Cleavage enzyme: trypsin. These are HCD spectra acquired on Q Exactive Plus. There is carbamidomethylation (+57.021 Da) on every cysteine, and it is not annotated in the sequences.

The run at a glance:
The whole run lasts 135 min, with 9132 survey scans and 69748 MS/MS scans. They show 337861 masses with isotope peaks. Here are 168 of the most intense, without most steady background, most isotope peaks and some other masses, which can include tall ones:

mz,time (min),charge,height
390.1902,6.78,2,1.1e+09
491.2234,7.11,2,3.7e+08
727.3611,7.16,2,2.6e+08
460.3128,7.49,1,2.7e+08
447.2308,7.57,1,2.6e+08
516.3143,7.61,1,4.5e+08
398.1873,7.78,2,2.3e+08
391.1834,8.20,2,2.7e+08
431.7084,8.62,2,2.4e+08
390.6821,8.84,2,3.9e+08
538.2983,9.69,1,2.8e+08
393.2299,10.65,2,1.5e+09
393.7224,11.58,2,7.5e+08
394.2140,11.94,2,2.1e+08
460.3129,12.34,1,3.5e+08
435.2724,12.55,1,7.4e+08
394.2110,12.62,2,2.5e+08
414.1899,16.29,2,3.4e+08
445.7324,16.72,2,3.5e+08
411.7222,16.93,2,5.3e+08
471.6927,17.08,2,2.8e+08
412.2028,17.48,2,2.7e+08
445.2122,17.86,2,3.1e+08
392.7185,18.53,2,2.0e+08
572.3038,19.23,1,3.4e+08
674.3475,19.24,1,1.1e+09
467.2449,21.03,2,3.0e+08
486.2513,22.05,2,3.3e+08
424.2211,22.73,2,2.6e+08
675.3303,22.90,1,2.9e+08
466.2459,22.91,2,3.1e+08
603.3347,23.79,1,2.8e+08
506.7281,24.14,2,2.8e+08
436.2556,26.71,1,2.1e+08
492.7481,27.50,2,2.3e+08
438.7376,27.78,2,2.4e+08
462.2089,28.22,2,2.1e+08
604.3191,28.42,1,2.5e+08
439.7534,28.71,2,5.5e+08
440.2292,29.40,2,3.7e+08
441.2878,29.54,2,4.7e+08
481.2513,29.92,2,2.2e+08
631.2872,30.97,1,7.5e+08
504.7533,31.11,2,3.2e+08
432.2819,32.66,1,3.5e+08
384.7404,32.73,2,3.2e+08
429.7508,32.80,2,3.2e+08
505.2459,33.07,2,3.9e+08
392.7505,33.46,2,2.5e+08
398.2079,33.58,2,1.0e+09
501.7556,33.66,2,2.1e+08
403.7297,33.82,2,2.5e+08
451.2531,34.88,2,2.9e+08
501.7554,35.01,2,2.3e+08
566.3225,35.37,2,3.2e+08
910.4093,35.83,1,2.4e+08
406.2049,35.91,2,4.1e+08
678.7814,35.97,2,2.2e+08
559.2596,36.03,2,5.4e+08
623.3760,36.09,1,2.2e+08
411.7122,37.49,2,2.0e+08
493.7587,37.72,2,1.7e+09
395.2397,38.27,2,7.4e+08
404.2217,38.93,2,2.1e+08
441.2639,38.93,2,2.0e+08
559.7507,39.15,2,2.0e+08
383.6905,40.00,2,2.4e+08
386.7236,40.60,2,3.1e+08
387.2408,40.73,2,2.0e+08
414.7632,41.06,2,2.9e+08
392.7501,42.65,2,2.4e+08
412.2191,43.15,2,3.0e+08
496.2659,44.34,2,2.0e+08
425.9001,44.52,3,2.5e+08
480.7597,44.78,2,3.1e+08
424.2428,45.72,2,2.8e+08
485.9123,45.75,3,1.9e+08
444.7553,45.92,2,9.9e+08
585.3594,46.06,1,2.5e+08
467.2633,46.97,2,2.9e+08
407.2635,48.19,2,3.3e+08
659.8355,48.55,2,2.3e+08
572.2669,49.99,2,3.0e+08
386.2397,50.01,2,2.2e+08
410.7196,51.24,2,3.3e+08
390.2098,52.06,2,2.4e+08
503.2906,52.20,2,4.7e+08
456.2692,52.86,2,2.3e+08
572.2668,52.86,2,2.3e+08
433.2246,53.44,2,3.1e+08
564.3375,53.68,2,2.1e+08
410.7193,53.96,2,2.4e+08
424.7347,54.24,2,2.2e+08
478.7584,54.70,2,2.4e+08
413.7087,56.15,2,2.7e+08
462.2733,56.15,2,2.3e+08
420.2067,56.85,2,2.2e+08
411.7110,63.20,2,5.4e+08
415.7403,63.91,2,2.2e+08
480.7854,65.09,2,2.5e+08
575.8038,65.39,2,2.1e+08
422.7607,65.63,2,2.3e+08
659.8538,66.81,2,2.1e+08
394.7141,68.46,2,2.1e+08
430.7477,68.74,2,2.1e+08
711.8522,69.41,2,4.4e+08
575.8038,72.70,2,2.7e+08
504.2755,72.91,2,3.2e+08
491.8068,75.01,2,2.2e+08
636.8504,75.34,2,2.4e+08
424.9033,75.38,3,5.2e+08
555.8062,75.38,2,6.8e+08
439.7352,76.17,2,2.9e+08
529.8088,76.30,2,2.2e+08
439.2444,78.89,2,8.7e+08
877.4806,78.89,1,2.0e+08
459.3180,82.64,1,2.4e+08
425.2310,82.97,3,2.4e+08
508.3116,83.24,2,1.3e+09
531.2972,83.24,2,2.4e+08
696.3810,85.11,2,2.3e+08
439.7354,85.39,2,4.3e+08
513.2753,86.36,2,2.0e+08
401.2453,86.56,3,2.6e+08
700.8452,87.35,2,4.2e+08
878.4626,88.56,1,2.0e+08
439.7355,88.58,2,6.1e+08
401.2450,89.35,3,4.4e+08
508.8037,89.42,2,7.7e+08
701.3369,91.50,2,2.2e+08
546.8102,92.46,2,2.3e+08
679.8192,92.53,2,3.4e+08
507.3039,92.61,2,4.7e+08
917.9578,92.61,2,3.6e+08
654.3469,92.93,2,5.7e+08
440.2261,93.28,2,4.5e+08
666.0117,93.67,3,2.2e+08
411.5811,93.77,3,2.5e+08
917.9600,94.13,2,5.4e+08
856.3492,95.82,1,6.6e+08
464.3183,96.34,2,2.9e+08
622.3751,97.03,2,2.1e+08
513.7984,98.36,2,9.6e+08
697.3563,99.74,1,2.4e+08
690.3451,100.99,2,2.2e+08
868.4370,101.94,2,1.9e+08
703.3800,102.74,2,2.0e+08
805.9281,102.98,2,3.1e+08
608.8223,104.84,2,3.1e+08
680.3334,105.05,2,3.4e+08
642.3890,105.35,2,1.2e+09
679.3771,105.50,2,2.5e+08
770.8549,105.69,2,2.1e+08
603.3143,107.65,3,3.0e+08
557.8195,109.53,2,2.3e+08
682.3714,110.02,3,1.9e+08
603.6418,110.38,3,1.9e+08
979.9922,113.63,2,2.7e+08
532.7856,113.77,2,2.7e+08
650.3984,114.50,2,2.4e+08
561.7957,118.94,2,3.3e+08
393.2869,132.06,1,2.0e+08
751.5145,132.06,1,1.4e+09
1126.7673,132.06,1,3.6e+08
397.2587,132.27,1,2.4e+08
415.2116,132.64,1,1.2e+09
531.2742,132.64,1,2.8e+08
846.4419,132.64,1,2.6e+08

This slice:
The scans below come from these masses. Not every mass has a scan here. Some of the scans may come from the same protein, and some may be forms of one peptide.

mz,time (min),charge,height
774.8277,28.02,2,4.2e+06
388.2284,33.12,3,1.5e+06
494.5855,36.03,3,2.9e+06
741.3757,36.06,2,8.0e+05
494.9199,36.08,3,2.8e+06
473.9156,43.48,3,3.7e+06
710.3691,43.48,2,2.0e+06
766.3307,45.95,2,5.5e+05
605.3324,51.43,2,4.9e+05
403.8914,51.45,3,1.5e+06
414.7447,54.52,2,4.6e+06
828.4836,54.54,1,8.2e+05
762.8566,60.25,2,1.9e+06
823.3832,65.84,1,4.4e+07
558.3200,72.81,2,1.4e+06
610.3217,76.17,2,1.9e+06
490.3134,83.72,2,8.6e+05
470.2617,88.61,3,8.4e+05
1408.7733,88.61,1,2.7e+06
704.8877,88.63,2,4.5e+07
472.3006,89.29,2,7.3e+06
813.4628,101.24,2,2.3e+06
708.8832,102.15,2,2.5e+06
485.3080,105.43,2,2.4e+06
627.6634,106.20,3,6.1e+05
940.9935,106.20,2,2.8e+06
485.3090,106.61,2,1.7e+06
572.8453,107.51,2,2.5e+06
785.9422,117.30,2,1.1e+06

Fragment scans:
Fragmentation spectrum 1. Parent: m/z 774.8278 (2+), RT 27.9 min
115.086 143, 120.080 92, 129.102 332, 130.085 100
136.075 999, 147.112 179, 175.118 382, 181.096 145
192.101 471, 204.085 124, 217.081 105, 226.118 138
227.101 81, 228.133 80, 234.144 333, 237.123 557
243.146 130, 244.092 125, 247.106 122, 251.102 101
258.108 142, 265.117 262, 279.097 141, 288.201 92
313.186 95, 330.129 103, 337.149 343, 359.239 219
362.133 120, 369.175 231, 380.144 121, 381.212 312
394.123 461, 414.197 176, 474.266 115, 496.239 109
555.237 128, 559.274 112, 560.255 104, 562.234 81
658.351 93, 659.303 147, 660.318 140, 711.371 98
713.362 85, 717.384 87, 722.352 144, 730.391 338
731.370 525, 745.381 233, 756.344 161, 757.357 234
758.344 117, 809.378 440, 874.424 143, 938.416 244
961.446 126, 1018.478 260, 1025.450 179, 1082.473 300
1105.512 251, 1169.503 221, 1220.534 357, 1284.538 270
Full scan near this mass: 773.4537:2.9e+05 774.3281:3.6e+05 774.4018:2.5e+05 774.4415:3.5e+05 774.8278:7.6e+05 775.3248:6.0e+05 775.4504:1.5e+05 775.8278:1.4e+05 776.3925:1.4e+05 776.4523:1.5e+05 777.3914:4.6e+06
Peak identities: 175.118 -> y1; 288.201 -> y2; 359.239 -> y3; 474.266 -> y4; 722.352 -> y6; 809.378 -> y7; 938.416 -> y8; 1025.450 -> y9; 1082.473 -> y10; 1169.503 -> y11; 1284.538 -> y12; 265.117 -> b2; 380.144 -> b3; 658.351 -> y6-CH4SO; 745.381 -> y7-CH4SO; 874.424 -> y8-CH4SO; 1018.478 -> y10-CH4SO; 1105.512 -> y11-CH4SO; 1220.534 -> y12-CH4SO; 247.106 -> b2-H2O; 362.133 -> b3-H2O; 237.123 -> a2; 136.075 -> imm. Y
Call: YTN(+0.98)SGSESTM(+15.99)DAIR
Match probability: 99%

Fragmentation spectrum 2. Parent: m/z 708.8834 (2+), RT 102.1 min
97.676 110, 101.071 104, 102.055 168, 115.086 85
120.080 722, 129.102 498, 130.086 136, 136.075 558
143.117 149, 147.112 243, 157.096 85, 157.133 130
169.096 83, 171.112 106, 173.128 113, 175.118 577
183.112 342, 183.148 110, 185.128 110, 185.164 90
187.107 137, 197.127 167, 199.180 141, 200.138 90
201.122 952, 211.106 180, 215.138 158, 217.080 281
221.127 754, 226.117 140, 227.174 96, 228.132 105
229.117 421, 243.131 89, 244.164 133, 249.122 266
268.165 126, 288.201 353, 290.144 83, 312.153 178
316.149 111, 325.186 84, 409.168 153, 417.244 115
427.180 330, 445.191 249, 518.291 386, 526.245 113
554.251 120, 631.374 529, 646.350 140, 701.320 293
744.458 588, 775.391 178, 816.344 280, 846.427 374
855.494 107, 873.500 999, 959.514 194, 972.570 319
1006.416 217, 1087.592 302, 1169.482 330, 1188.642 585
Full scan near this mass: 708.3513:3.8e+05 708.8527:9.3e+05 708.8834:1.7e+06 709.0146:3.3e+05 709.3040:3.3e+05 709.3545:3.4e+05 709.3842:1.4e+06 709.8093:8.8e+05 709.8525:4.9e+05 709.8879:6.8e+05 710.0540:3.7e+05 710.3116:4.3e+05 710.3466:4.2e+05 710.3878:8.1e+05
Peak identities: 175.118 -> y1; 288.201 -> y2; 417.244 -> y3; 518.291 -> y4; 631.374 -> y5; 744.458 -> y6; 873.500 -> y7; 972.570 -> y8; 1087.592 -> y9; 1188.642 -> y10; 229.117 -> b2; 445.191 -> b4; 855.494 -> y7-H2O; 211.106 -> b2-H2O; 312.153 -> b3-H2O; 427.180 -> b4-H2O; 526.245 -> b5-H2O; 102.055 -> a1; 201.122 -> a2; 197.127 -> internal LT-H2O; 199.180 -> internal LL-CO; 215.138 -> internal LT; 217.080 -> internal TD; 227.174 -> internal LL; 243.131 -> internal EL; 316.149 -> internal VTD
Call: EVTDVELLTEIR
Match probability: 99%

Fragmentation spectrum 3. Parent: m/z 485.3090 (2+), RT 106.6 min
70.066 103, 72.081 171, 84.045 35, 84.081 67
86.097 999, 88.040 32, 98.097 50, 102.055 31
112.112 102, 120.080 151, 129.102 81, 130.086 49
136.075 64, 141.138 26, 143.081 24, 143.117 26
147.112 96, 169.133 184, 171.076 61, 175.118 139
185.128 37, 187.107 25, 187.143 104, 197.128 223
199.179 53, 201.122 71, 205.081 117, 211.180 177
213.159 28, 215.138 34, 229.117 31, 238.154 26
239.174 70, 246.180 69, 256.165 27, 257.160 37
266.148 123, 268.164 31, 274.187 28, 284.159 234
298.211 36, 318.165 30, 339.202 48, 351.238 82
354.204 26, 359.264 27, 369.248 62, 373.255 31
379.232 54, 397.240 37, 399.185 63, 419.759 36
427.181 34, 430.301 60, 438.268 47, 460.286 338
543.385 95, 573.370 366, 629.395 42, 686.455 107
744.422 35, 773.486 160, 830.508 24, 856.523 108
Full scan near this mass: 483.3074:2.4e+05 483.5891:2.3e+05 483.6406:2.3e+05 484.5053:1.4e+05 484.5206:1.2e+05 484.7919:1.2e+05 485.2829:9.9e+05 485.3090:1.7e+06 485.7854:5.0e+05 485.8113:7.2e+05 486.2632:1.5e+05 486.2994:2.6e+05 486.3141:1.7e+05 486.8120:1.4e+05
Peak identities: 175.118 -> y1; 274.187 -> y2; 373.255 -> y3; 460.286 -> y4; 573.370 -> y5; 686.455 -> y6; 773.486 -> y7; 830.508 -> y8; 197.128 -> b2; 284.159 -> b3; 397.240 -> b4; 257.160 -> y2-NH3; 266.148 -> b3-H2O; 379.232 -> b4-H2O; 112.112 -> a1; 169.133 -> a2; 256.165 -> a3; 369.248 -> a4; 187.107 -> internal SV; 201.122 -> internal SL; 72.081 -> imm. V; 86.097 -> imm. L/I
Call: (+26.02)-LGSLLSVVR
Match probability: 85%

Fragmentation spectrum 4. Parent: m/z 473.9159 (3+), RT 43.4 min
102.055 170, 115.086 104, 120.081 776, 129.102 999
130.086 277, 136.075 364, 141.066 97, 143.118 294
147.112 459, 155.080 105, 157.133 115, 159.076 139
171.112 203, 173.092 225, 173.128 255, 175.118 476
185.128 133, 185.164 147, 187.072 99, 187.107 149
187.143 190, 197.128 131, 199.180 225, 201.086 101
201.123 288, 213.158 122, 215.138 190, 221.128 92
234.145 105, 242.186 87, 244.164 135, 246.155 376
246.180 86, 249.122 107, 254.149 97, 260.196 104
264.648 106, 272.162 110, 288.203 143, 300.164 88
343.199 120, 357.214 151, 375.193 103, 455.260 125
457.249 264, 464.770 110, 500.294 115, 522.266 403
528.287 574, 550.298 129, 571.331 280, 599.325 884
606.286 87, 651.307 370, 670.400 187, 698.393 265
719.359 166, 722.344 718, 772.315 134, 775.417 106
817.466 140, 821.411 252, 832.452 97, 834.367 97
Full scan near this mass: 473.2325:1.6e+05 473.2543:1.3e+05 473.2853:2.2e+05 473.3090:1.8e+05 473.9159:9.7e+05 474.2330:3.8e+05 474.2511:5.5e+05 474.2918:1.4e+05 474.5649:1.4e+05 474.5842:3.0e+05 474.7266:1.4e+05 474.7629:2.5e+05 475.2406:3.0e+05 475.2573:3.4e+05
Peak identities: 175.118 -> y1; 246.155 -> y2; 375.193 -> y3; 522.266 -> y4; 651.307 -> y5; 722.344 -> y6; 821.411 -> y7; 457.249 -> b4; 528.287 -> b5; 264.648 -> b5 2+; 599.325 -> b6; 300.164 -> b6 2+; 698.393 -> b7; 500.294 -> a5; 571.331 -> a6; 670.400 -> a7; 102.055 -> imm. E; 120.081 -> imm. F
Call: RATQAAVAEFEAR
Match probability: 99%

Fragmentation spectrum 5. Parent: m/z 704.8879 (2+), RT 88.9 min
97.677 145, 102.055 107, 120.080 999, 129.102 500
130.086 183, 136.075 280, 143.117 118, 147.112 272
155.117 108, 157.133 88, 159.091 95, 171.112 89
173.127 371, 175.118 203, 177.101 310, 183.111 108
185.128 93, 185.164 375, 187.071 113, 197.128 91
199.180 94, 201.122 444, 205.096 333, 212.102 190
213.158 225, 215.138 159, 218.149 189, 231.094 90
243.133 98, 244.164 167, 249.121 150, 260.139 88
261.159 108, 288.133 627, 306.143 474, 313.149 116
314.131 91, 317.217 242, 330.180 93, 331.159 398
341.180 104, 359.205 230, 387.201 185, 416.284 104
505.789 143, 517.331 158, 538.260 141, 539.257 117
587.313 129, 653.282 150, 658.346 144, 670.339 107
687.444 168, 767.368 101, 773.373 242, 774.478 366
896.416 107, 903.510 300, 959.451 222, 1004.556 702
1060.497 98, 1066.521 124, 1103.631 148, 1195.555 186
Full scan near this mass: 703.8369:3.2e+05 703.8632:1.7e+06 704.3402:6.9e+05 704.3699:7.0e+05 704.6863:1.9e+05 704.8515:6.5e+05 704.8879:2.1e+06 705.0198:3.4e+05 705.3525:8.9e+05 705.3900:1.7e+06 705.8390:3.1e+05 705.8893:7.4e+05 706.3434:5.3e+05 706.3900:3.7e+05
Peak identities: 147.112 -> y1; 218.149 -> y2; 317.217 -> y3; 416.284 -> y4; 517.331 -> y5; 903.510 -> y9; 1004.556 -> y10; 1103.631 -> y11; 205.096 -> b2; 306.143 -> b3; 129.102 -> y1-H2O; 130.086 -> y1-NH3; 201.122 -> y2-NH3; 288.133 -> b3-H2O; 387.201 -> b4-H2O; 177.101 -> a2; 143.117 -> internal GI-CO; 171.112 -> internal GI; 197.128 -> internal IT-H2O; 215.138 -> internal IT; 249.121 -> internal FT; 102.055 -> imm. E; 120.080 -> imm. F
Call: GFTVTESGITVVAK
Match probability: 99%

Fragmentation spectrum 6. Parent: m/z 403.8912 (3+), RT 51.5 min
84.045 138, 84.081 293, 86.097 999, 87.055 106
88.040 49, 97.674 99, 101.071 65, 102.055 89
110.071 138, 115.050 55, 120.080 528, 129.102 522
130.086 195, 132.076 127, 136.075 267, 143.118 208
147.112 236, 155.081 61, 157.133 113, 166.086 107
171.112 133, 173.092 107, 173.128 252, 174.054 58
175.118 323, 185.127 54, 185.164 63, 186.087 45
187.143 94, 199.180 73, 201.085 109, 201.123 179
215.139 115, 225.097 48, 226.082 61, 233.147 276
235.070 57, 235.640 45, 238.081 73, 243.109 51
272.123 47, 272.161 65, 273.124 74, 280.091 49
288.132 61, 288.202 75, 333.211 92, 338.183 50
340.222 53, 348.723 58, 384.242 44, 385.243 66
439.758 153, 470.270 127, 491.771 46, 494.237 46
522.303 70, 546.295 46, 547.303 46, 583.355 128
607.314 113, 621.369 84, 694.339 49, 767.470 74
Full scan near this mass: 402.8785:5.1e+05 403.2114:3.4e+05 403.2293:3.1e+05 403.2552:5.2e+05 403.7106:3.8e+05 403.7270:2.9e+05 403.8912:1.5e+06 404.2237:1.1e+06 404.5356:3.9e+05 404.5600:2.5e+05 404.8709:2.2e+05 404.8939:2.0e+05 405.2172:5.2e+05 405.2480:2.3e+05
Peak identities: 147.112 -> y1; 333.211 -> y3; 470.270 -> y4; 235.640 -> y4 2+; 583.355 -> y5; 348.723 -> y6 2+; 767.470 -> y7; 384.242 -> y7 2+; 243.109 -> b2; 129.102 -> y1-H2O; 130.086 -> y1-NH3; 439.758 -> y8-H2O 2+; 225.097 -> b2-H2O; 226.082 -> b2-NH3; 87.055 -> a1; 272.123 -> internal AEA; 338.183 -> internal IHS; 84.045 -> imm. E-H2O; 84.081 -> imm. K-NH3; 86.097 -> imm. L/I; 101.071 -> imm. Q; 102.055 -> imm. E; 110.071 -> imm. H
Call: NQAEALIHSVK
Match probability: 99%

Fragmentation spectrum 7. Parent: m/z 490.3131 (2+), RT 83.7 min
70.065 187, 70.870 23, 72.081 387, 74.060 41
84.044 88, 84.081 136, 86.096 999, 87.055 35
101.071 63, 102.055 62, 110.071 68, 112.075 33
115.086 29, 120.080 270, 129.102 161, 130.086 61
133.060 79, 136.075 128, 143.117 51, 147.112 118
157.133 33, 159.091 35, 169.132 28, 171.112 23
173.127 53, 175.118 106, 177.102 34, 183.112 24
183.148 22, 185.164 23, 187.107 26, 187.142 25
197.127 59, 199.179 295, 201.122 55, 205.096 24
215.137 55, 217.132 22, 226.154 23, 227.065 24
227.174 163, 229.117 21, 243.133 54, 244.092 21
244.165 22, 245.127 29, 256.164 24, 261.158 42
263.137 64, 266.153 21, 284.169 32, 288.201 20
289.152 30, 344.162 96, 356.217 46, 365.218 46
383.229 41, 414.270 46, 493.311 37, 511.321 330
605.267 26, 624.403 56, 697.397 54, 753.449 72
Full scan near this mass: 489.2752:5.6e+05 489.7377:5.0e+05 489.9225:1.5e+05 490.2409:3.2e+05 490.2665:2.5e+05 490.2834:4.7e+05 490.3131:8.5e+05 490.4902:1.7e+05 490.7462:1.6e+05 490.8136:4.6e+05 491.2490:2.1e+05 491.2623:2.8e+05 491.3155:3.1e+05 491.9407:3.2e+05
Peak identities: 147.112 -> y1; 414.270 -> y4; 511.321 -> y5; 256.164 -> y5 2+; 624.403 -> y6; 753.449 -> y7; 227.174 -> b2; 356.217 -> b3; 129.102 -> y1-H2O; 130.086 -> y1-NH3; 199.179 -> a2; 143.117 -> internal AV-CO; 171.112 -> internal AV; 215.137 -> internal LE-CO; 243.133 -> internal LE; 365.218 -> internal PPAV; 70.065 -> imm. P; 72.081 -> imm. V; 84.044 -> imm. E-H2O; 84.081 -> imm. K-NH3; 86.096 -> imm. L/I; 102.055 -> imm. E
Call: LLEIPPAVK
Match probability: 99%

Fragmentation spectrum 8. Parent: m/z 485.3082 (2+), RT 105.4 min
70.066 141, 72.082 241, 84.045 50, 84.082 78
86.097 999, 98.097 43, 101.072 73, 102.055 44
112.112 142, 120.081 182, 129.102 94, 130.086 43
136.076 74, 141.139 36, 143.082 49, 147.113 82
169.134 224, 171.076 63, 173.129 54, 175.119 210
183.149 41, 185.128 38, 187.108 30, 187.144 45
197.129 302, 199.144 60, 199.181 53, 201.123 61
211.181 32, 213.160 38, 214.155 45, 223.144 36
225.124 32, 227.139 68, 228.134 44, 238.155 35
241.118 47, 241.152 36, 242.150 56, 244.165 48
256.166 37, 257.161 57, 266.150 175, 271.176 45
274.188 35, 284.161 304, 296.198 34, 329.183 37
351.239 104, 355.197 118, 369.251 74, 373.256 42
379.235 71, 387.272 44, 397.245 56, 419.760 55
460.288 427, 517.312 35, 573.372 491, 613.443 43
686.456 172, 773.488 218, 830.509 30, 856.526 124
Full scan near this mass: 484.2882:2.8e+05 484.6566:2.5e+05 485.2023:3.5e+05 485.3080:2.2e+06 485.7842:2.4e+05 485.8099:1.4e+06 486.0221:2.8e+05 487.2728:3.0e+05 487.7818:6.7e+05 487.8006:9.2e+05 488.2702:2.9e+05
Same precursor as scan 3. The peaks in common include scan 3's y1, y2, y3, y4, y5, y6, y7 and y8.
Peak identities: 175.119 -> y1; 274.188 -> y2; 373.256 -> y3; 460.288 -> y4; 573.372 -> y5; 686.456 -> y6; 773.488 -> y7; 830.509 -> y8; 197.129 -> b2; 284.161 -> b3; 397.245 -> b4; 257.161 -> y2-NH3; 266.150 -> b3-H2O; 379.235 -> b4-H2O; 112.112 -> a1; 169.134 -> a2; 256.166 -> a3; 369.251 -> a4; 173.129 -> internal SL-CO; 187.108 -> internal SV; 199.144 -> internal VV; 201.123 -> internal SL; 72.082 -> imm. V; 86.097 -> imm. L/I
Call: (+26.02)-LGSLLSVVR
Match probability: 80%

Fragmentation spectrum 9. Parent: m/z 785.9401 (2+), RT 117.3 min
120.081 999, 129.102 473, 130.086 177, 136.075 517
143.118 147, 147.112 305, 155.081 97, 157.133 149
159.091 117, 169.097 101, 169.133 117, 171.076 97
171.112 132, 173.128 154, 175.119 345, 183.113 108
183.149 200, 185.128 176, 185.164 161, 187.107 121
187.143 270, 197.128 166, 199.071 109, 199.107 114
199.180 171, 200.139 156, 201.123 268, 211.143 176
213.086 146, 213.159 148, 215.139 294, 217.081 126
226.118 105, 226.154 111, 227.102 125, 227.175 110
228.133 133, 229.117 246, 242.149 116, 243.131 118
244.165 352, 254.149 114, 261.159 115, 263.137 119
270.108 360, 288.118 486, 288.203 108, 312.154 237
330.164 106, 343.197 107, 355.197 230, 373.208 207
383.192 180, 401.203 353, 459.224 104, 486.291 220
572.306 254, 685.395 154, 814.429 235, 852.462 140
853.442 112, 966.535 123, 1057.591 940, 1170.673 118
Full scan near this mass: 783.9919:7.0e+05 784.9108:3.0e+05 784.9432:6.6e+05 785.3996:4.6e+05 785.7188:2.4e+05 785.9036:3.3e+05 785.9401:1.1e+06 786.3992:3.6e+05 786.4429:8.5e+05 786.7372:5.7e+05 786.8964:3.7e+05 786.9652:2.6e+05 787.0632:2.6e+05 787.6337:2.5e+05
Peak identities: 147.112 -> y1; 244.165 -> y2; 373.208 -> y3; 486.291 -> y4; 1057.591 -> y9; 1170.673 -> y10; 229.117 -> b2; 330.164 -> b3; 401.203 -> b4; 129.102 -> y1-H2O; 130.086 -> y1-NH3; 226.154 -> y2-H2O; 355.197 -> y3-H2O; 312.154 -> b3-H2O; 383.192 -> b4-H2O; 201.123 -> a2; 270.108 -> internal DTA-H2O; 288.118 -> internal DTA; 459.224 -> internal PDVF; 572.306 -> internal PDVFL; 685.395 -> internal PDVFLI; 120.081 -> imm. F
Call: IDTALPDVFLIEPK
Match probability: 99%

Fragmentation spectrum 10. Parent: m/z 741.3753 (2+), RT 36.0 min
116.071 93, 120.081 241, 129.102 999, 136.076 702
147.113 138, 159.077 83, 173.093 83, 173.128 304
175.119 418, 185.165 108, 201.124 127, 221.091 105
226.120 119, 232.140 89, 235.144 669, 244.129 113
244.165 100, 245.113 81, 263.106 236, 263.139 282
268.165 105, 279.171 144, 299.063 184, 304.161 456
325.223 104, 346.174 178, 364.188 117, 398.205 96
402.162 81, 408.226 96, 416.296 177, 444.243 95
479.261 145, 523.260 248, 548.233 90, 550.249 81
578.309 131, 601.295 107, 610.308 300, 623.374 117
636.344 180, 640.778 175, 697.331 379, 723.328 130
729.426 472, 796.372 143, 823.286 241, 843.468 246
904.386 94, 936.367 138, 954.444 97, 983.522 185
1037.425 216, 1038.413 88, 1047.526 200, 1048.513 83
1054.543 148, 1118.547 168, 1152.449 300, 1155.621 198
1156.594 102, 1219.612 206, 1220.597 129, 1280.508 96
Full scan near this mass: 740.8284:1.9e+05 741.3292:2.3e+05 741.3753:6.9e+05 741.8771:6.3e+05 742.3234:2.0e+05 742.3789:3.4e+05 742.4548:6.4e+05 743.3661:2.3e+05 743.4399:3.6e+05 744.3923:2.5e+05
Peak identities: 175.119 -> y1; 416.296 -> y3; 729.426 -> y6; 843.468 -> y7; 1047.526 -> y9; 1219.612 -> y11; 610.308 -> y11 2+; 263.139 -> b2; 364.188 -> b3; 983.522 -> y9-CH4SO; 578.309 -> y11-CH4SO 2+; 346.174 -> b3-H2O; 235.144 -> a2; 136.076 -> imm. Y
Call: YVTAGM(+15.99)NPTDLKR
Match probability: 99%

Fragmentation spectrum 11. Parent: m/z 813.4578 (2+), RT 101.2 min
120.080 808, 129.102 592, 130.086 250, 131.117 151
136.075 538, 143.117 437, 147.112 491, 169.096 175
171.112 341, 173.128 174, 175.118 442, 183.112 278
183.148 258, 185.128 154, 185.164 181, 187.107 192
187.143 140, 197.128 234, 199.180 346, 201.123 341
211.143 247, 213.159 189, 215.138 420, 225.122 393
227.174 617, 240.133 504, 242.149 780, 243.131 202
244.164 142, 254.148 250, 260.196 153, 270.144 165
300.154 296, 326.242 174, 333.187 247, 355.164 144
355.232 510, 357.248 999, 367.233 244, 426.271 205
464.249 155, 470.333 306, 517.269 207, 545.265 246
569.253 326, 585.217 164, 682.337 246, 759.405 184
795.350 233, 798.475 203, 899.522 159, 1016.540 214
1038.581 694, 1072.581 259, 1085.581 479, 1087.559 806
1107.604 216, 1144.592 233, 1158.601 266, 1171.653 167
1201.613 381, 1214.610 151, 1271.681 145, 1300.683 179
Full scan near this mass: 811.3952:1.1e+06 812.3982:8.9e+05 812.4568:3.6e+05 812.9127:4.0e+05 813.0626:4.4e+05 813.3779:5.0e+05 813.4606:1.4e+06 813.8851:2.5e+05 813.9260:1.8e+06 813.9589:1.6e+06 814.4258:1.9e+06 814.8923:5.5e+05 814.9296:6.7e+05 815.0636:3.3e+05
Peak identities: 175.118 -> y1; 333.187 -> y3; 545.265 -> y5; 759.405 -> y7; 1016.540 -> y10; 1087.559 -> y11; 1144.592 -> y12; 1201.613 -> y13; 1300.683 -> y14; 227.174 -> b2; 326.242 -> b3; 199.180 -> a2
Call: LIVVGGAGSLLTPDGTR
Match probability: 90%

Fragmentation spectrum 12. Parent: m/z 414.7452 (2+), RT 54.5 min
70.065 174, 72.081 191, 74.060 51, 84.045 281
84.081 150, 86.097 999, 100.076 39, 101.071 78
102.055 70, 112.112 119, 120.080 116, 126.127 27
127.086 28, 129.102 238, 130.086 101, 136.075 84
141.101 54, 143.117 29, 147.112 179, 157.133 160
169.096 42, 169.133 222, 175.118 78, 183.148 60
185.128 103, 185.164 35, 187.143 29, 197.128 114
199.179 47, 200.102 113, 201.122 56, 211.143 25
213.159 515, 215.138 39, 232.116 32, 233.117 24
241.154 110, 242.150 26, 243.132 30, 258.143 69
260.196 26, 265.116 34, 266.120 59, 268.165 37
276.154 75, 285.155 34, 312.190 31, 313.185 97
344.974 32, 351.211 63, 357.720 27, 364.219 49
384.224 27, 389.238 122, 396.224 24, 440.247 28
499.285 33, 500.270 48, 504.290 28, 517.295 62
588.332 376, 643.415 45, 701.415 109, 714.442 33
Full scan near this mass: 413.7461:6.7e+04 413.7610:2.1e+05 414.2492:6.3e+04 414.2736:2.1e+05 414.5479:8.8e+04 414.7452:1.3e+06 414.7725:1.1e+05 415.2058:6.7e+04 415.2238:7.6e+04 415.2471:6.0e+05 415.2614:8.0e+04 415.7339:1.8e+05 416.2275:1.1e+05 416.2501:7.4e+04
Peak identities: 147.112 -> y1; 276.154 -> y2; 389.238 -> y3; 517.295 -> y4; 588.332 -> y5; 701.415 -> y6; 351.211 -> y6 2+; 241.154 -> b2; 312.190 -> b3; 440.247 -> b4; 129.102 -> y1-H2O; 130.086 -> y1-NH3; 258.143 -> y2-H2O; 499.285 -> y4-H2O; 500.270 -> y4-NH3; 100.076 -> a1; 213.159 -> a2; 157.133 -> internal LA-CO; 185.128 -> internal LA; 200.102 -> internal AQ; 215.138 -> internal LE-CO; 242.150 -> internal QL; 243.132 -> internal LE; 313.185 -> internal LAQ; 74.060 -> imm. T; 84.045 -> imm. E-H2O; 84.081 -> imm. K-NH3; 86.097 -> imm. L/I; 101.071 -> imm. Q; 102.055 -> imm. E
Call: (+26.02)-TLAQLEK
Match probability: 85%

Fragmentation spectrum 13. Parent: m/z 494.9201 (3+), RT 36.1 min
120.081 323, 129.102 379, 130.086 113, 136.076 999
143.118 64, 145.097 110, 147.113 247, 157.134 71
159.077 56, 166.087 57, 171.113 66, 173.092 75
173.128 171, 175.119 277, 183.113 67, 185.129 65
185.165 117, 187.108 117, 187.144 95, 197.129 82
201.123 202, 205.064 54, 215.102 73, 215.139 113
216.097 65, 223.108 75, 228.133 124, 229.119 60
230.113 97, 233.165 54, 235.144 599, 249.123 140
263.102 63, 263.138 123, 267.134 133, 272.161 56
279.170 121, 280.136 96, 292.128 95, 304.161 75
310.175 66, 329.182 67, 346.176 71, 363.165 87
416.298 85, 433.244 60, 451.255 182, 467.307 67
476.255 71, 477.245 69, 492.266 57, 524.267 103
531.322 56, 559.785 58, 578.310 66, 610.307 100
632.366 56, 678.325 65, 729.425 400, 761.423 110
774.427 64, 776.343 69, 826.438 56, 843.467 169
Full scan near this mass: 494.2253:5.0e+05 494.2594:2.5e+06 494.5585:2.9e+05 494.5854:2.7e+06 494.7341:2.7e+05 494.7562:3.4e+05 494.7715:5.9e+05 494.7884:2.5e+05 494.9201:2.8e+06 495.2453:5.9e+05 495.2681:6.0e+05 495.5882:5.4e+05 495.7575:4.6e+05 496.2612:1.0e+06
Peak identities: 175.119 -> y1; 416.298 -> y3; 531.322 -> y4; 632.366 -> y5; 729.425 -> y6; 843.467 -> y7; 524.267 -> y9 2+; 559.785 -> y10 2+; 610.307 -> y11 2+; 263.138 -> b2; 826.438 -> y7-NH3; 492.266 -> y9-CH4SO 2+; 578.310 -> y11-CH4SO 2+; 346.176 -> b3-H2O; 235.144 -> a2; 230.113 -> internal TAG; 272.161 -> internal VTA; 329.182 -> internal VTAG; 136.076 -> imm. Y
Call: YVTAGM(+15.99)NPTDLKR with an M+1 precursor
Match probability: 99%

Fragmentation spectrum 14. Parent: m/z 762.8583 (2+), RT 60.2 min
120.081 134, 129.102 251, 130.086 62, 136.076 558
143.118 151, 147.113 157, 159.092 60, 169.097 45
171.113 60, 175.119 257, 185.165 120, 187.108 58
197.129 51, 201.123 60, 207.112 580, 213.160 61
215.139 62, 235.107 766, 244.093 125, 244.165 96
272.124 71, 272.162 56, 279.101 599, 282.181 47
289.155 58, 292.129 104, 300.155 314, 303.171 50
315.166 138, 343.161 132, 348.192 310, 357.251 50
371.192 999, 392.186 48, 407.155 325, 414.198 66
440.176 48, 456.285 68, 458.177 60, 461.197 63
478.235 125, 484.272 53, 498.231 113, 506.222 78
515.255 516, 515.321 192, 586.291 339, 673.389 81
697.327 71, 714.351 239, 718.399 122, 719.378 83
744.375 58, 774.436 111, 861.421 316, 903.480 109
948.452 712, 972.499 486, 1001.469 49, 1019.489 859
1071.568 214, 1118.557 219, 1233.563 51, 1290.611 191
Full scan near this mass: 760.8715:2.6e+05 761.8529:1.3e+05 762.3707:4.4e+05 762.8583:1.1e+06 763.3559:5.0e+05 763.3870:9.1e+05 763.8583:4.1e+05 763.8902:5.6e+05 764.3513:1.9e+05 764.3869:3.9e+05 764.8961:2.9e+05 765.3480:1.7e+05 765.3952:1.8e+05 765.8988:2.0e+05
Peak identities: 175.119 -> y1; 515.255 -> y5; 586.291 -> y6; 714.351 -> y7; 861.421 -> y8; 948.452 -> y9; 1019.489 -> y10; 1118.557 -> y11; 1290.611 -> y13; 235.107 -> b2; 292.129 -> b3; 407.155 -> b4; 506.222 -> b5; 498.231 -> y5-NH3; 697.327 -> y7-NH3; 1001.469 -> y10-H2O; 207.112 -> a2; 143.118 -> internal VA-CO; 169.097 -> internal AP; 171.113 -> internal VA; 244.093 -> internal AGD; 272.124 -> internal GDV; 343.161 -> internal AGDV; 120.081 -> imm. F; 136.076 -> imm. Y
Call: YAGDVASFQAPGGER
Match probability: 99%

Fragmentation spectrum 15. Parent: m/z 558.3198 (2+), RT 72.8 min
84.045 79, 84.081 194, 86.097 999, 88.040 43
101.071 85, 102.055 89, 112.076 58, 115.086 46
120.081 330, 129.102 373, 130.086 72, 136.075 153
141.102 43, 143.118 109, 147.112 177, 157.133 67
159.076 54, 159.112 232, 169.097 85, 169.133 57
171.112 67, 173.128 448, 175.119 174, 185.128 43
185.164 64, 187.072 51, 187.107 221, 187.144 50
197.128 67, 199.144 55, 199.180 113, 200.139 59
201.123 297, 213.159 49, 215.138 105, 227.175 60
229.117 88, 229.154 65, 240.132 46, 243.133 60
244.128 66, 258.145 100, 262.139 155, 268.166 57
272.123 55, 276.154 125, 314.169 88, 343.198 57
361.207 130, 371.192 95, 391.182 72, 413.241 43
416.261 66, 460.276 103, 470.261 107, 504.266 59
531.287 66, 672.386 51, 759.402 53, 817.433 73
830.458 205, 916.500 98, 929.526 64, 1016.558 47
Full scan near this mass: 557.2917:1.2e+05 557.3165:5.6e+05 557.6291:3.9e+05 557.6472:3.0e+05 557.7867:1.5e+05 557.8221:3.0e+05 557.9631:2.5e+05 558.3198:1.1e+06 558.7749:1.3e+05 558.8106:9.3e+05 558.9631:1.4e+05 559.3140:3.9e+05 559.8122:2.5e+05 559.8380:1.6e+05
Peak identities: 147.112 -> y1; 262.139 -> y2; 361.207 -> y3; 460.276 -> y4; 830.458 -> y8; 929.526 -> y9; 1016.558 -> y10; 187.107 -> b2; 343.198 -> b4; 129.102 -> y1-H2O; 130.086 -> y1-NH3; 244.128 -> y2-H2O; 169.097 -> b2-H2O; 268.166 -> b3-H2O; 159.112 -> a2; 272.123 -> internal VGD; 314.169 -> internal DVV; 371.192 -> internal VGDV; 413.241 -> internal DVVV; 84.081 -> imm. K-NH3; 88.040 -> imm. D
Call: VSVGDVVVVDK
Match probability: 99%

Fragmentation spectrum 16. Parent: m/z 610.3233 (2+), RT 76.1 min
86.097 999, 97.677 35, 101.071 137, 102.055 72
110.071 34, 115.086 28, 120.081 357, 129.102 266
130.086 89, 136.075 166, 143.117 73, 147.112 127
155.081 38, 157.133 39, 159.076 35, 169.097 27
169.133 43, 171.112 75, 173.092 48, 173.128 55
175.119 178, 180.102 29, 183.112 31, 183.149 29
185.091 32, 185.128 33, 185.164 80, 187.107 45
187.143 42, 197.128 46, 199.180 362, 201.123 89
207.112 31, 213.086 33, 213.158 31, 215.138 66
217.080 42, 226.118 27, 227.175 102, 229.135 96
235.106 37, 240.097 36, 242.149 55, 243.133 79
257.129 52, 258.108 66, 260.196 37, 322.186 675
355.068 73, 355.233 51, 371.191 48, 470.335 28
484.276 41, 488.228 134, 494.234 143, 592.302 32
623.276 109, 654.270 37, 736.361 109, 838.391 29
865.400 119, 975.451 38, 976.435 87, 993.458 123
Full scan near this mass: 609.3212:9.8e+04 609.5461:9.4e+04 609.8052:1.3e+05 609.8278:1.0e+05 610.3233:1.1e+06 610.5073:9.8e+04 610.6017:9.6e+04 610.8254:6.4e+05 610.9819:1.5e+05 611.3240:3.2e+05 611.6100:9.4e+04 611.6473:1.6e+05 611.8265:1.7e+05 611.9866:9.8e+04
Peak identities: 175.119 -> y1; 322.186 -> y2; 494.234 -> y4; 623.276 -> y5; 736.361 -> y6; 865.400 -> y7; 993.458 -> y8; 227.175 -> b2; 355.233 -> b3; 484.276 -> b4; 975.451 -> y8-H2O; 976.435 -> y8-NH3; 488.228 -> y8-H2O 2+; 199.180 -> a2; 215.138 -> internal EL-CO; 240.097 -> internal QE-H2O; 242.149 -> internal IQ; 243.133 -> internal EL; 258.108 -> internal QE; 371.191 -> internal IQE; 86.097 -> imm. L/I; 101.071 -> imm. Q; 102.055 -> imm. E; 120.081 -> imm. F
Call: IIQELEGDFR
Match probability: 90%

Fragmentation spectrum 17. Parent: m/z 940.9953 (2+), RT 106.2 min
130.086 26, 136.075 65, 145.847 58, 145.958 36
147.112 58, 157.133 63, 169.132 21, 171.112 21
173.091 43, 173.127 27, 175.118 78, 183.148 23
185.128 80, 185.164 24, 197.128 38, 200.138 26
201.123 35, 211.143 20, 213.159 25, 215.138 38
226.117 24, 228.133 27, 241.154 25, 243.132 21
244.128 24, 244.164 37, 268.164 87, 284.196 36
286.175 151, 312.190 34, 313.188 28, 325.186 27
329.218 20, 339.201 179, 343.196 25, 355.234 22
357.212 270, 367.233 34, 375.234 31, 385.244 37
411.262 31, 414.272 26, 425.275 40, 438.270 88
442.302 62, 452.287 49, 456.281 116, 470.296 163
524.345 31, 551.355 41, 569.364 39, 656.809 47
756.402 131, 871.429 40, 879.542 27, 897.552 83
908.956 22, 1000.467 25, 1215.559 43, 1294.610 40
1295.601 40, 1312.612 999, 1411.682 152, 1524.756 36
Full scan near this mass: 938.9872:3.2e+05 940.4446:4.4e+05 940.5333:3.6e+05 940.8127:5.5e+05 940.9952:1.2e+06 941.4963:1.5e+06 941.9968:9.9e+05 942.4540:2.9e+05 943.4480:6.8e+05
Peak identities: 175.118 -> y1; 375.234 -> y3; 756.402 -> y6; 871.429 -> y7; 1000.467 -> y8; 1215.559 -> y10; 1312.612 -> y11; 656.809 -> y11 2+; 1411.682 -> y12; 1524.756 -> y13; 185.128 -> b2; 286.175 -> b3; 357.212 -> b4; 470.296 -> b5; 569.364 -> b6; 1294.610 -> y11-H2O; 268.164 -> b3-H2O; 339.201 -> b4-H2O; 452.287 -> b5-H2O; 551.355 -> b6-H2O; 157.133 -> a2; 329.218 -> a4; 442.302 -> a5; 169.132 -> internal VP-CO; 173.091 -> internal TA; 173.127 -> internal SI-CO; 185.164 -> internal LV-CO; 197.128 -> internal VP; 201.123 -> internal SI; 213.159 -> internal LV; 215.138 -> internal IT; 284.196 -> internal ALV; 385.244 -> internal TALV; 136.075 -> imm. Y
Call: AITALVPSQEDFAYSIR
Match probability: 99%

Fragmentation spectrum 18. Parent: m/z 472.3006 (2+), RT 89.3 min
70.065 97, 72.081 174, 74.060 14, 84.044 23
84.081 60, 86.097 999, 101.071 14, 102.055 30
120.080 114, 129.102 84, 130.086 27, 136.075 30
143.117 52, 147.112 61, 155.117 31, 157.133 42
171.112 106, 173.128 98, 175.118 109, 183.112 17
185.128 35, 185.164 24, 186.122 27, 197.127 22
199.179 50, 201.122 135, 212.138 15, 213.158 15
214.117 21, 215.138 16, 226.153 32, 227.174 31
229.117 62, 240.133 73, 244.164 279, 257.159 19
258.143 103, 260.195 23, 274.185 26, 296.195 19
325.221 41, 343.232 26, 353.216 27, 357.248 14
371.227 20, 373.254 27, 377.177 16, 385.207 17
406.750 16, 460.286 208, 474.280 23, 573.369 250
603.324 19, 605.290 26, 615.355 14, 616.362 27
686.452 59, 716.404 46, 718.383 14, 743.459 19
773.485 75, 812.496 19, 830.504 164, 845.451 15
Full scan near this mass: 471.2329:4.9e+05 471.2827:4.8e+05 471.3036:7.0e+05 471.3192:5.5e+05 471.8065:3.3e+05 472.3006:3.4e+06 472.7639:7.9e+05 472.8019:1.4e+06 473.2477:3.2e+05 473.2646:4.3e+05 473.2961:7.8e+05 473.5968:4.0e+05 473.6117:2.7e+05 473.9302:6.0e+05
Relative to scan 3, this peptide measures about 26.02 Da lighter. Shared peaks include scan 3's y1, y2, y3, y4, y5, y6, y7 and y8. Shifted by that mass: scan 3's b2 to 171.112, b3 to 258.143, b4 to 371.227.
Peak identities: 175.118 -> y1; 274.185 -> y2; 373.254 -> y3; 460.286 -> y4; 573.369 -> y5; 686.452 -> y6; 773.485 -> y7; 830.504 -> y8; 171.112 -> b2; 258.143 -> b3; 371.227 -> b4; 257.159 -> y2-NH3; 812.496 -> y8-H2O; 406.750 -> y8-H2O 2+; 240.133 -> b3-H2O; 353.216 -> b4-H2O; 143.117 -> a2; 343.232 -> a4; 173.128 -> internal SL-CO; 183.112 -> internal SL-H2O; 199.179 -> internal LL-CO; 201.122 -> internal SL; 227.174 -> internal LL; 72.081 -> imm. V; 86.097 -> imm. L/I
Call: LGSLLSVVR
Match probability: 99%

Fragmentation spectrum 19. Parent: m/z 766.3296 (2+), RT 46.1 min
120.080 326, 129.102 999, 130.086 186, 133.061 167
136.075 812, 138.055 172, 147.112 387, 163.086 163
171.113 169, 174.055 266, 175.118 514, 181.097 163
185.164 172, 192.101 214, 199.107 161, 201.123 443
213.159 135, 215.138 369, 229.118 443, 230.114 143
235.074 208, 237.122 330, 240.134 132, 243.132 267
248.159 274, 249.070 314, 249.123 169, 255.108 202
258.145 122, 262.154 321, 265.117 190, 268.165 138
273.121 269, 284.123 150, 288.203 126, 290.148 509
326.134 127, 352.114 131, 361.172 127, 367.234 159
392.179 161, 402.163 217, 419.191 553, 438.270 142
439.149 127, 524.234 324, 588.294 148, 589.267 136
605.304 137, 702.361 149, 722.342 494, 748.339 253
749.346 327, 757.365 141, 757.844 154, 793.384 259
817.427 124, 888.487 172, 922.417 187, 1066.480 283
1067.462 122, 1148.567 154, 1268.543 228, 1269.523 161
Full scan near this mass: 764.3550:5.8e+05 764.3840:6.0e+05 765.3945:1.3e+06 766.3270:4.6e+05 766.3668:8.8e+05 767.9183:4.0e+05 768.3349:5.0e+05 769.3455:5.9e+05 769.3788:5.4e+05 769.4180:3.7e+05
Against scan 1, the neutral mass is about 17.00 Da lighter. Shared peaks include scan 1's b2, y1 and y2.
Peak identities: 175.118 -> y1; 288.203 -> y2; 605.304 -> y5; 793.384 -> y7; 922.417 -> y8; 1066.480 -> y10; 265.117 -> b2; 237.122 -> a2; 136.075 -> imm. Y
Call: YTNSGSESTMDAIR
Match probability: 65%

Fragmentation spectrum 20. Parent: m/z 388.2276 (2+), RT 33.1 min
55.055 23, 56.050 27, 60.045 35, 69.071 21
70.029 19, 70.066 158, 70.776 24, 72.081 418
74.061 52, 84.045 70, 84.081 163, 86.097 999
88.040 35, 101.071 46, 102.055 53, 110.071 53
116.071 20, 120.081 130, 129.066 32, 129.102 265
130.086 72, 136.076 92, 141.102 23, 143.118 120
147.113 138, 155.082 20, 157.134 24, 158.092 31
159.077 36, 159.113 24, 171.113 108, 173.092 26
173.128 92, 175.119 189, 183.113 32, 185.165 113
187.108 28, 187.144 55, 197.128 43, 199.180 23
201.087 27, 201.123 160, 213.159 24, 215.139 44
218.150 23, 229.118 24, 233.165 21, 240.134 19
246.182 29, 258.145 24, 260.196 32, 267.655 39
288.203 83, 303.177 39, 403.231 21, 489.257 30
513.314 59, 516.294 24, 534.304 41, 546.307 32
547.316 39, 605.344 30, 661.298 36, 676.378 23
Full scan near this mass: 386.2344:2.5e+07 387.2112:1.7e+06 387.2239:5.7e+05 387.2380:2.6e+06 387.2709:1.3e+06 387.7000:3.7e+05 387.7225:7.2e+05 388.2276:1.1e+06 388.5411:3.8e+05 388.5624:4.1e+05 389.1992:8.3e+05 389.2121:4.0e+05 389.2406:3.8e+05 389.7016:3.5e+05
Peak identities: 175.119 -> y1; 534.304 -> y4; 267.655 -> y4 2+; 605.344 -> y5; 303.177 -> y5 2+; 676.378 -> y6; 171.113 -> b2; 158.092 -> y1-NH3; 516.294 -> y4-H2O; 143.118 -> a2; 240.134 -> internal AAP; 70.066 -> imm. P; 72.081 -> imm. V; 136.076 -> imm. Y
Call: VAAPYVR
Match probability: 55%

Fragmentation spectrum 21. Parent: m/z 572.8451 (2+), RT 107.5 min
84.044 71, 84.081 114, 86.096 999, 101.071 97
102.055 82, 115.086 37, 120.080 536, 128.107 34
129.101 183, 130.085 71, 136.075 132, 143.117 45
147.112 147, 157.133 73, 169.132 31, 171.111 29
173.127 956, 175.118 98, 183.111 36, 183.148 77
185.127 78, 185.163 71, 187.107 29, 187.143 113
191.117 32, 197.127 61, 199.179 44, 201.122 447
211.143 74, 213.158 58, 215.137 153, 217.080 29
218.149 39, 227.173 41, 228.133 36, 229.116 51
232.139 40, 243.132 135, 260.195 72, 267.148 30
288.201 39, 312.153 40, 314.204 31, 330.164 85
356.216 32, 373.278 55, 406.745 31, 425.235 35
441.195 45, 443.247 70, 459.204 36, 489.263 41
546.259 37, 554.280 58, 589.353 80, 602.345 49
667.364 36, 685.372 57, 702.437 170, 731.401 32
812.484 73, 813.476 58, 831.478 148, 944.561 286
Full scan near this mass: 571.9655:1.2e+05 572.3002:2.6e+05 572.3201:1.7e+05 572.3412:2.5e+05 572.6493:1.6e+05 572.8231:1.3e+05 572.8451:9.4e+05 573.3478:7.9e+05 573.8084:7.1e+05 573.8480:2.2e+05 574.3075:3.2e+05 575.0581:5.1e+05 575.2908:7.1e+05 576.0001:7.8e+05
Peak identities: 147.112 -> y1; 260.195 -> y2; 373.278 -> y3; 589.353 -> y5; 702.437 -> y6; 831.478 -> y7; 944.561 -> y8; 201.122 -> b2; 314.204 -> b3; 443.247 -> b4; 129.101 -> y1-H2O; 130.085 -> y1-NH3; 183.111 -> b2-H2O; 425.235 -> b4-H2O; 173.127 -> a2; 185.163 -> internal VL-CO; 199.179 -> internal LI-CO; 213.158 -> internal VL; 215.137 -> internal LE-CO; 217.080 -> internal SE; 227.173 -> internal LI; 243.132 -> internal LE; 312.153 -> internal ELS-H2O; 330.164 -> internal ELS; 356.216 -> internal LEL; 459.204 -> internal ELSE; 84.044 -> imm. E-H2O; 84.081 -> imm. K-NH3; 86.096 -> imm. L/I; 102.055 -> imm. E
Call: TVLELSELIK
Match probability: 99%

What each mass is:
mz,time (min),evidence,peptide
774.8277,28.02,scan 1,YTN(+0.98)SGSESTM(+15.99)DAIR
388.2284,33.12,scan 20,VAAPYVR (uncertain)
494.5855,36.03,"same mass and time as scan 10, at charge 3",YVTAGM(+15.99)NPTDLKR
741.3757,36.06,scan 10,YVTAGM(+15.99)NPTDLKR
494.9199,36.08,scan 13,YVTAGM(+15.99)NPTDLKR with an M+1 precursor
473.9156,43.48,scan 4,RATQAAVAEFEAR
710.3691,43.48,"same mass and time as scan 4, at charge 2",RATQAAVAEFEAR
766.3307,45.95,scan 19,YTNSGSESTMDAIR (uncertain)
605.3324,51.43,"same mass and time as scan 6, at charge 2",NQAEALIHSVK
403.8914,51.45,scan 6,NQAEALIHSVK
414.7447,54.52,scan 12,(+26.02)-TLAQLEK
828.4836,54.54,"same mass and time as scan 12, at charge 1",(+26.02)-TLAQLEK
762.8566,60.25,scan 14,YAGDVASFQAPGGER
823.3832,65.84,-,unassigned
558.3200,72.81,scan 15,VSVGDVVVVDK
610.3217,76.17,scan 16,IIQELEGDFR
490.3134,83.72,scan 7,LLEIPPAVK
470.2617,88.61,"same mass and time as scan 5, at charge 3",GFTVTESGITVVAK
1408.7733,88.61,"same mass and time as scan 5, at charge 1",GFTVTESGITVVAK
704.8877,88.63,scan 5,GFTVTESGITVVAK
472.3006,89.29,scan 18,LGSLLSVVR
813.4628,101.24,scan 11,LIVVGGAGSLLTPDGTR
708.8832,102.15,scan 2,EVTDVELLTEIR
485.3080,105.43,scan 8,(+26.02)-LGSLLSVVR (uncertain)
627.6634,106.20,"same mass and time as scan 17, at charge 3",AITALVPSQEDFAYSIR
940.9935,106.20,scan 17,AITALVPSQEDFAYSIR
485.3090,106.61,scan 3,(+26.02)-LGSLLSVVR
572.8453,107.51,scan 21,TVLELSELIK
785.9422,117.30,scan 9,IDTALPDVFLIEPK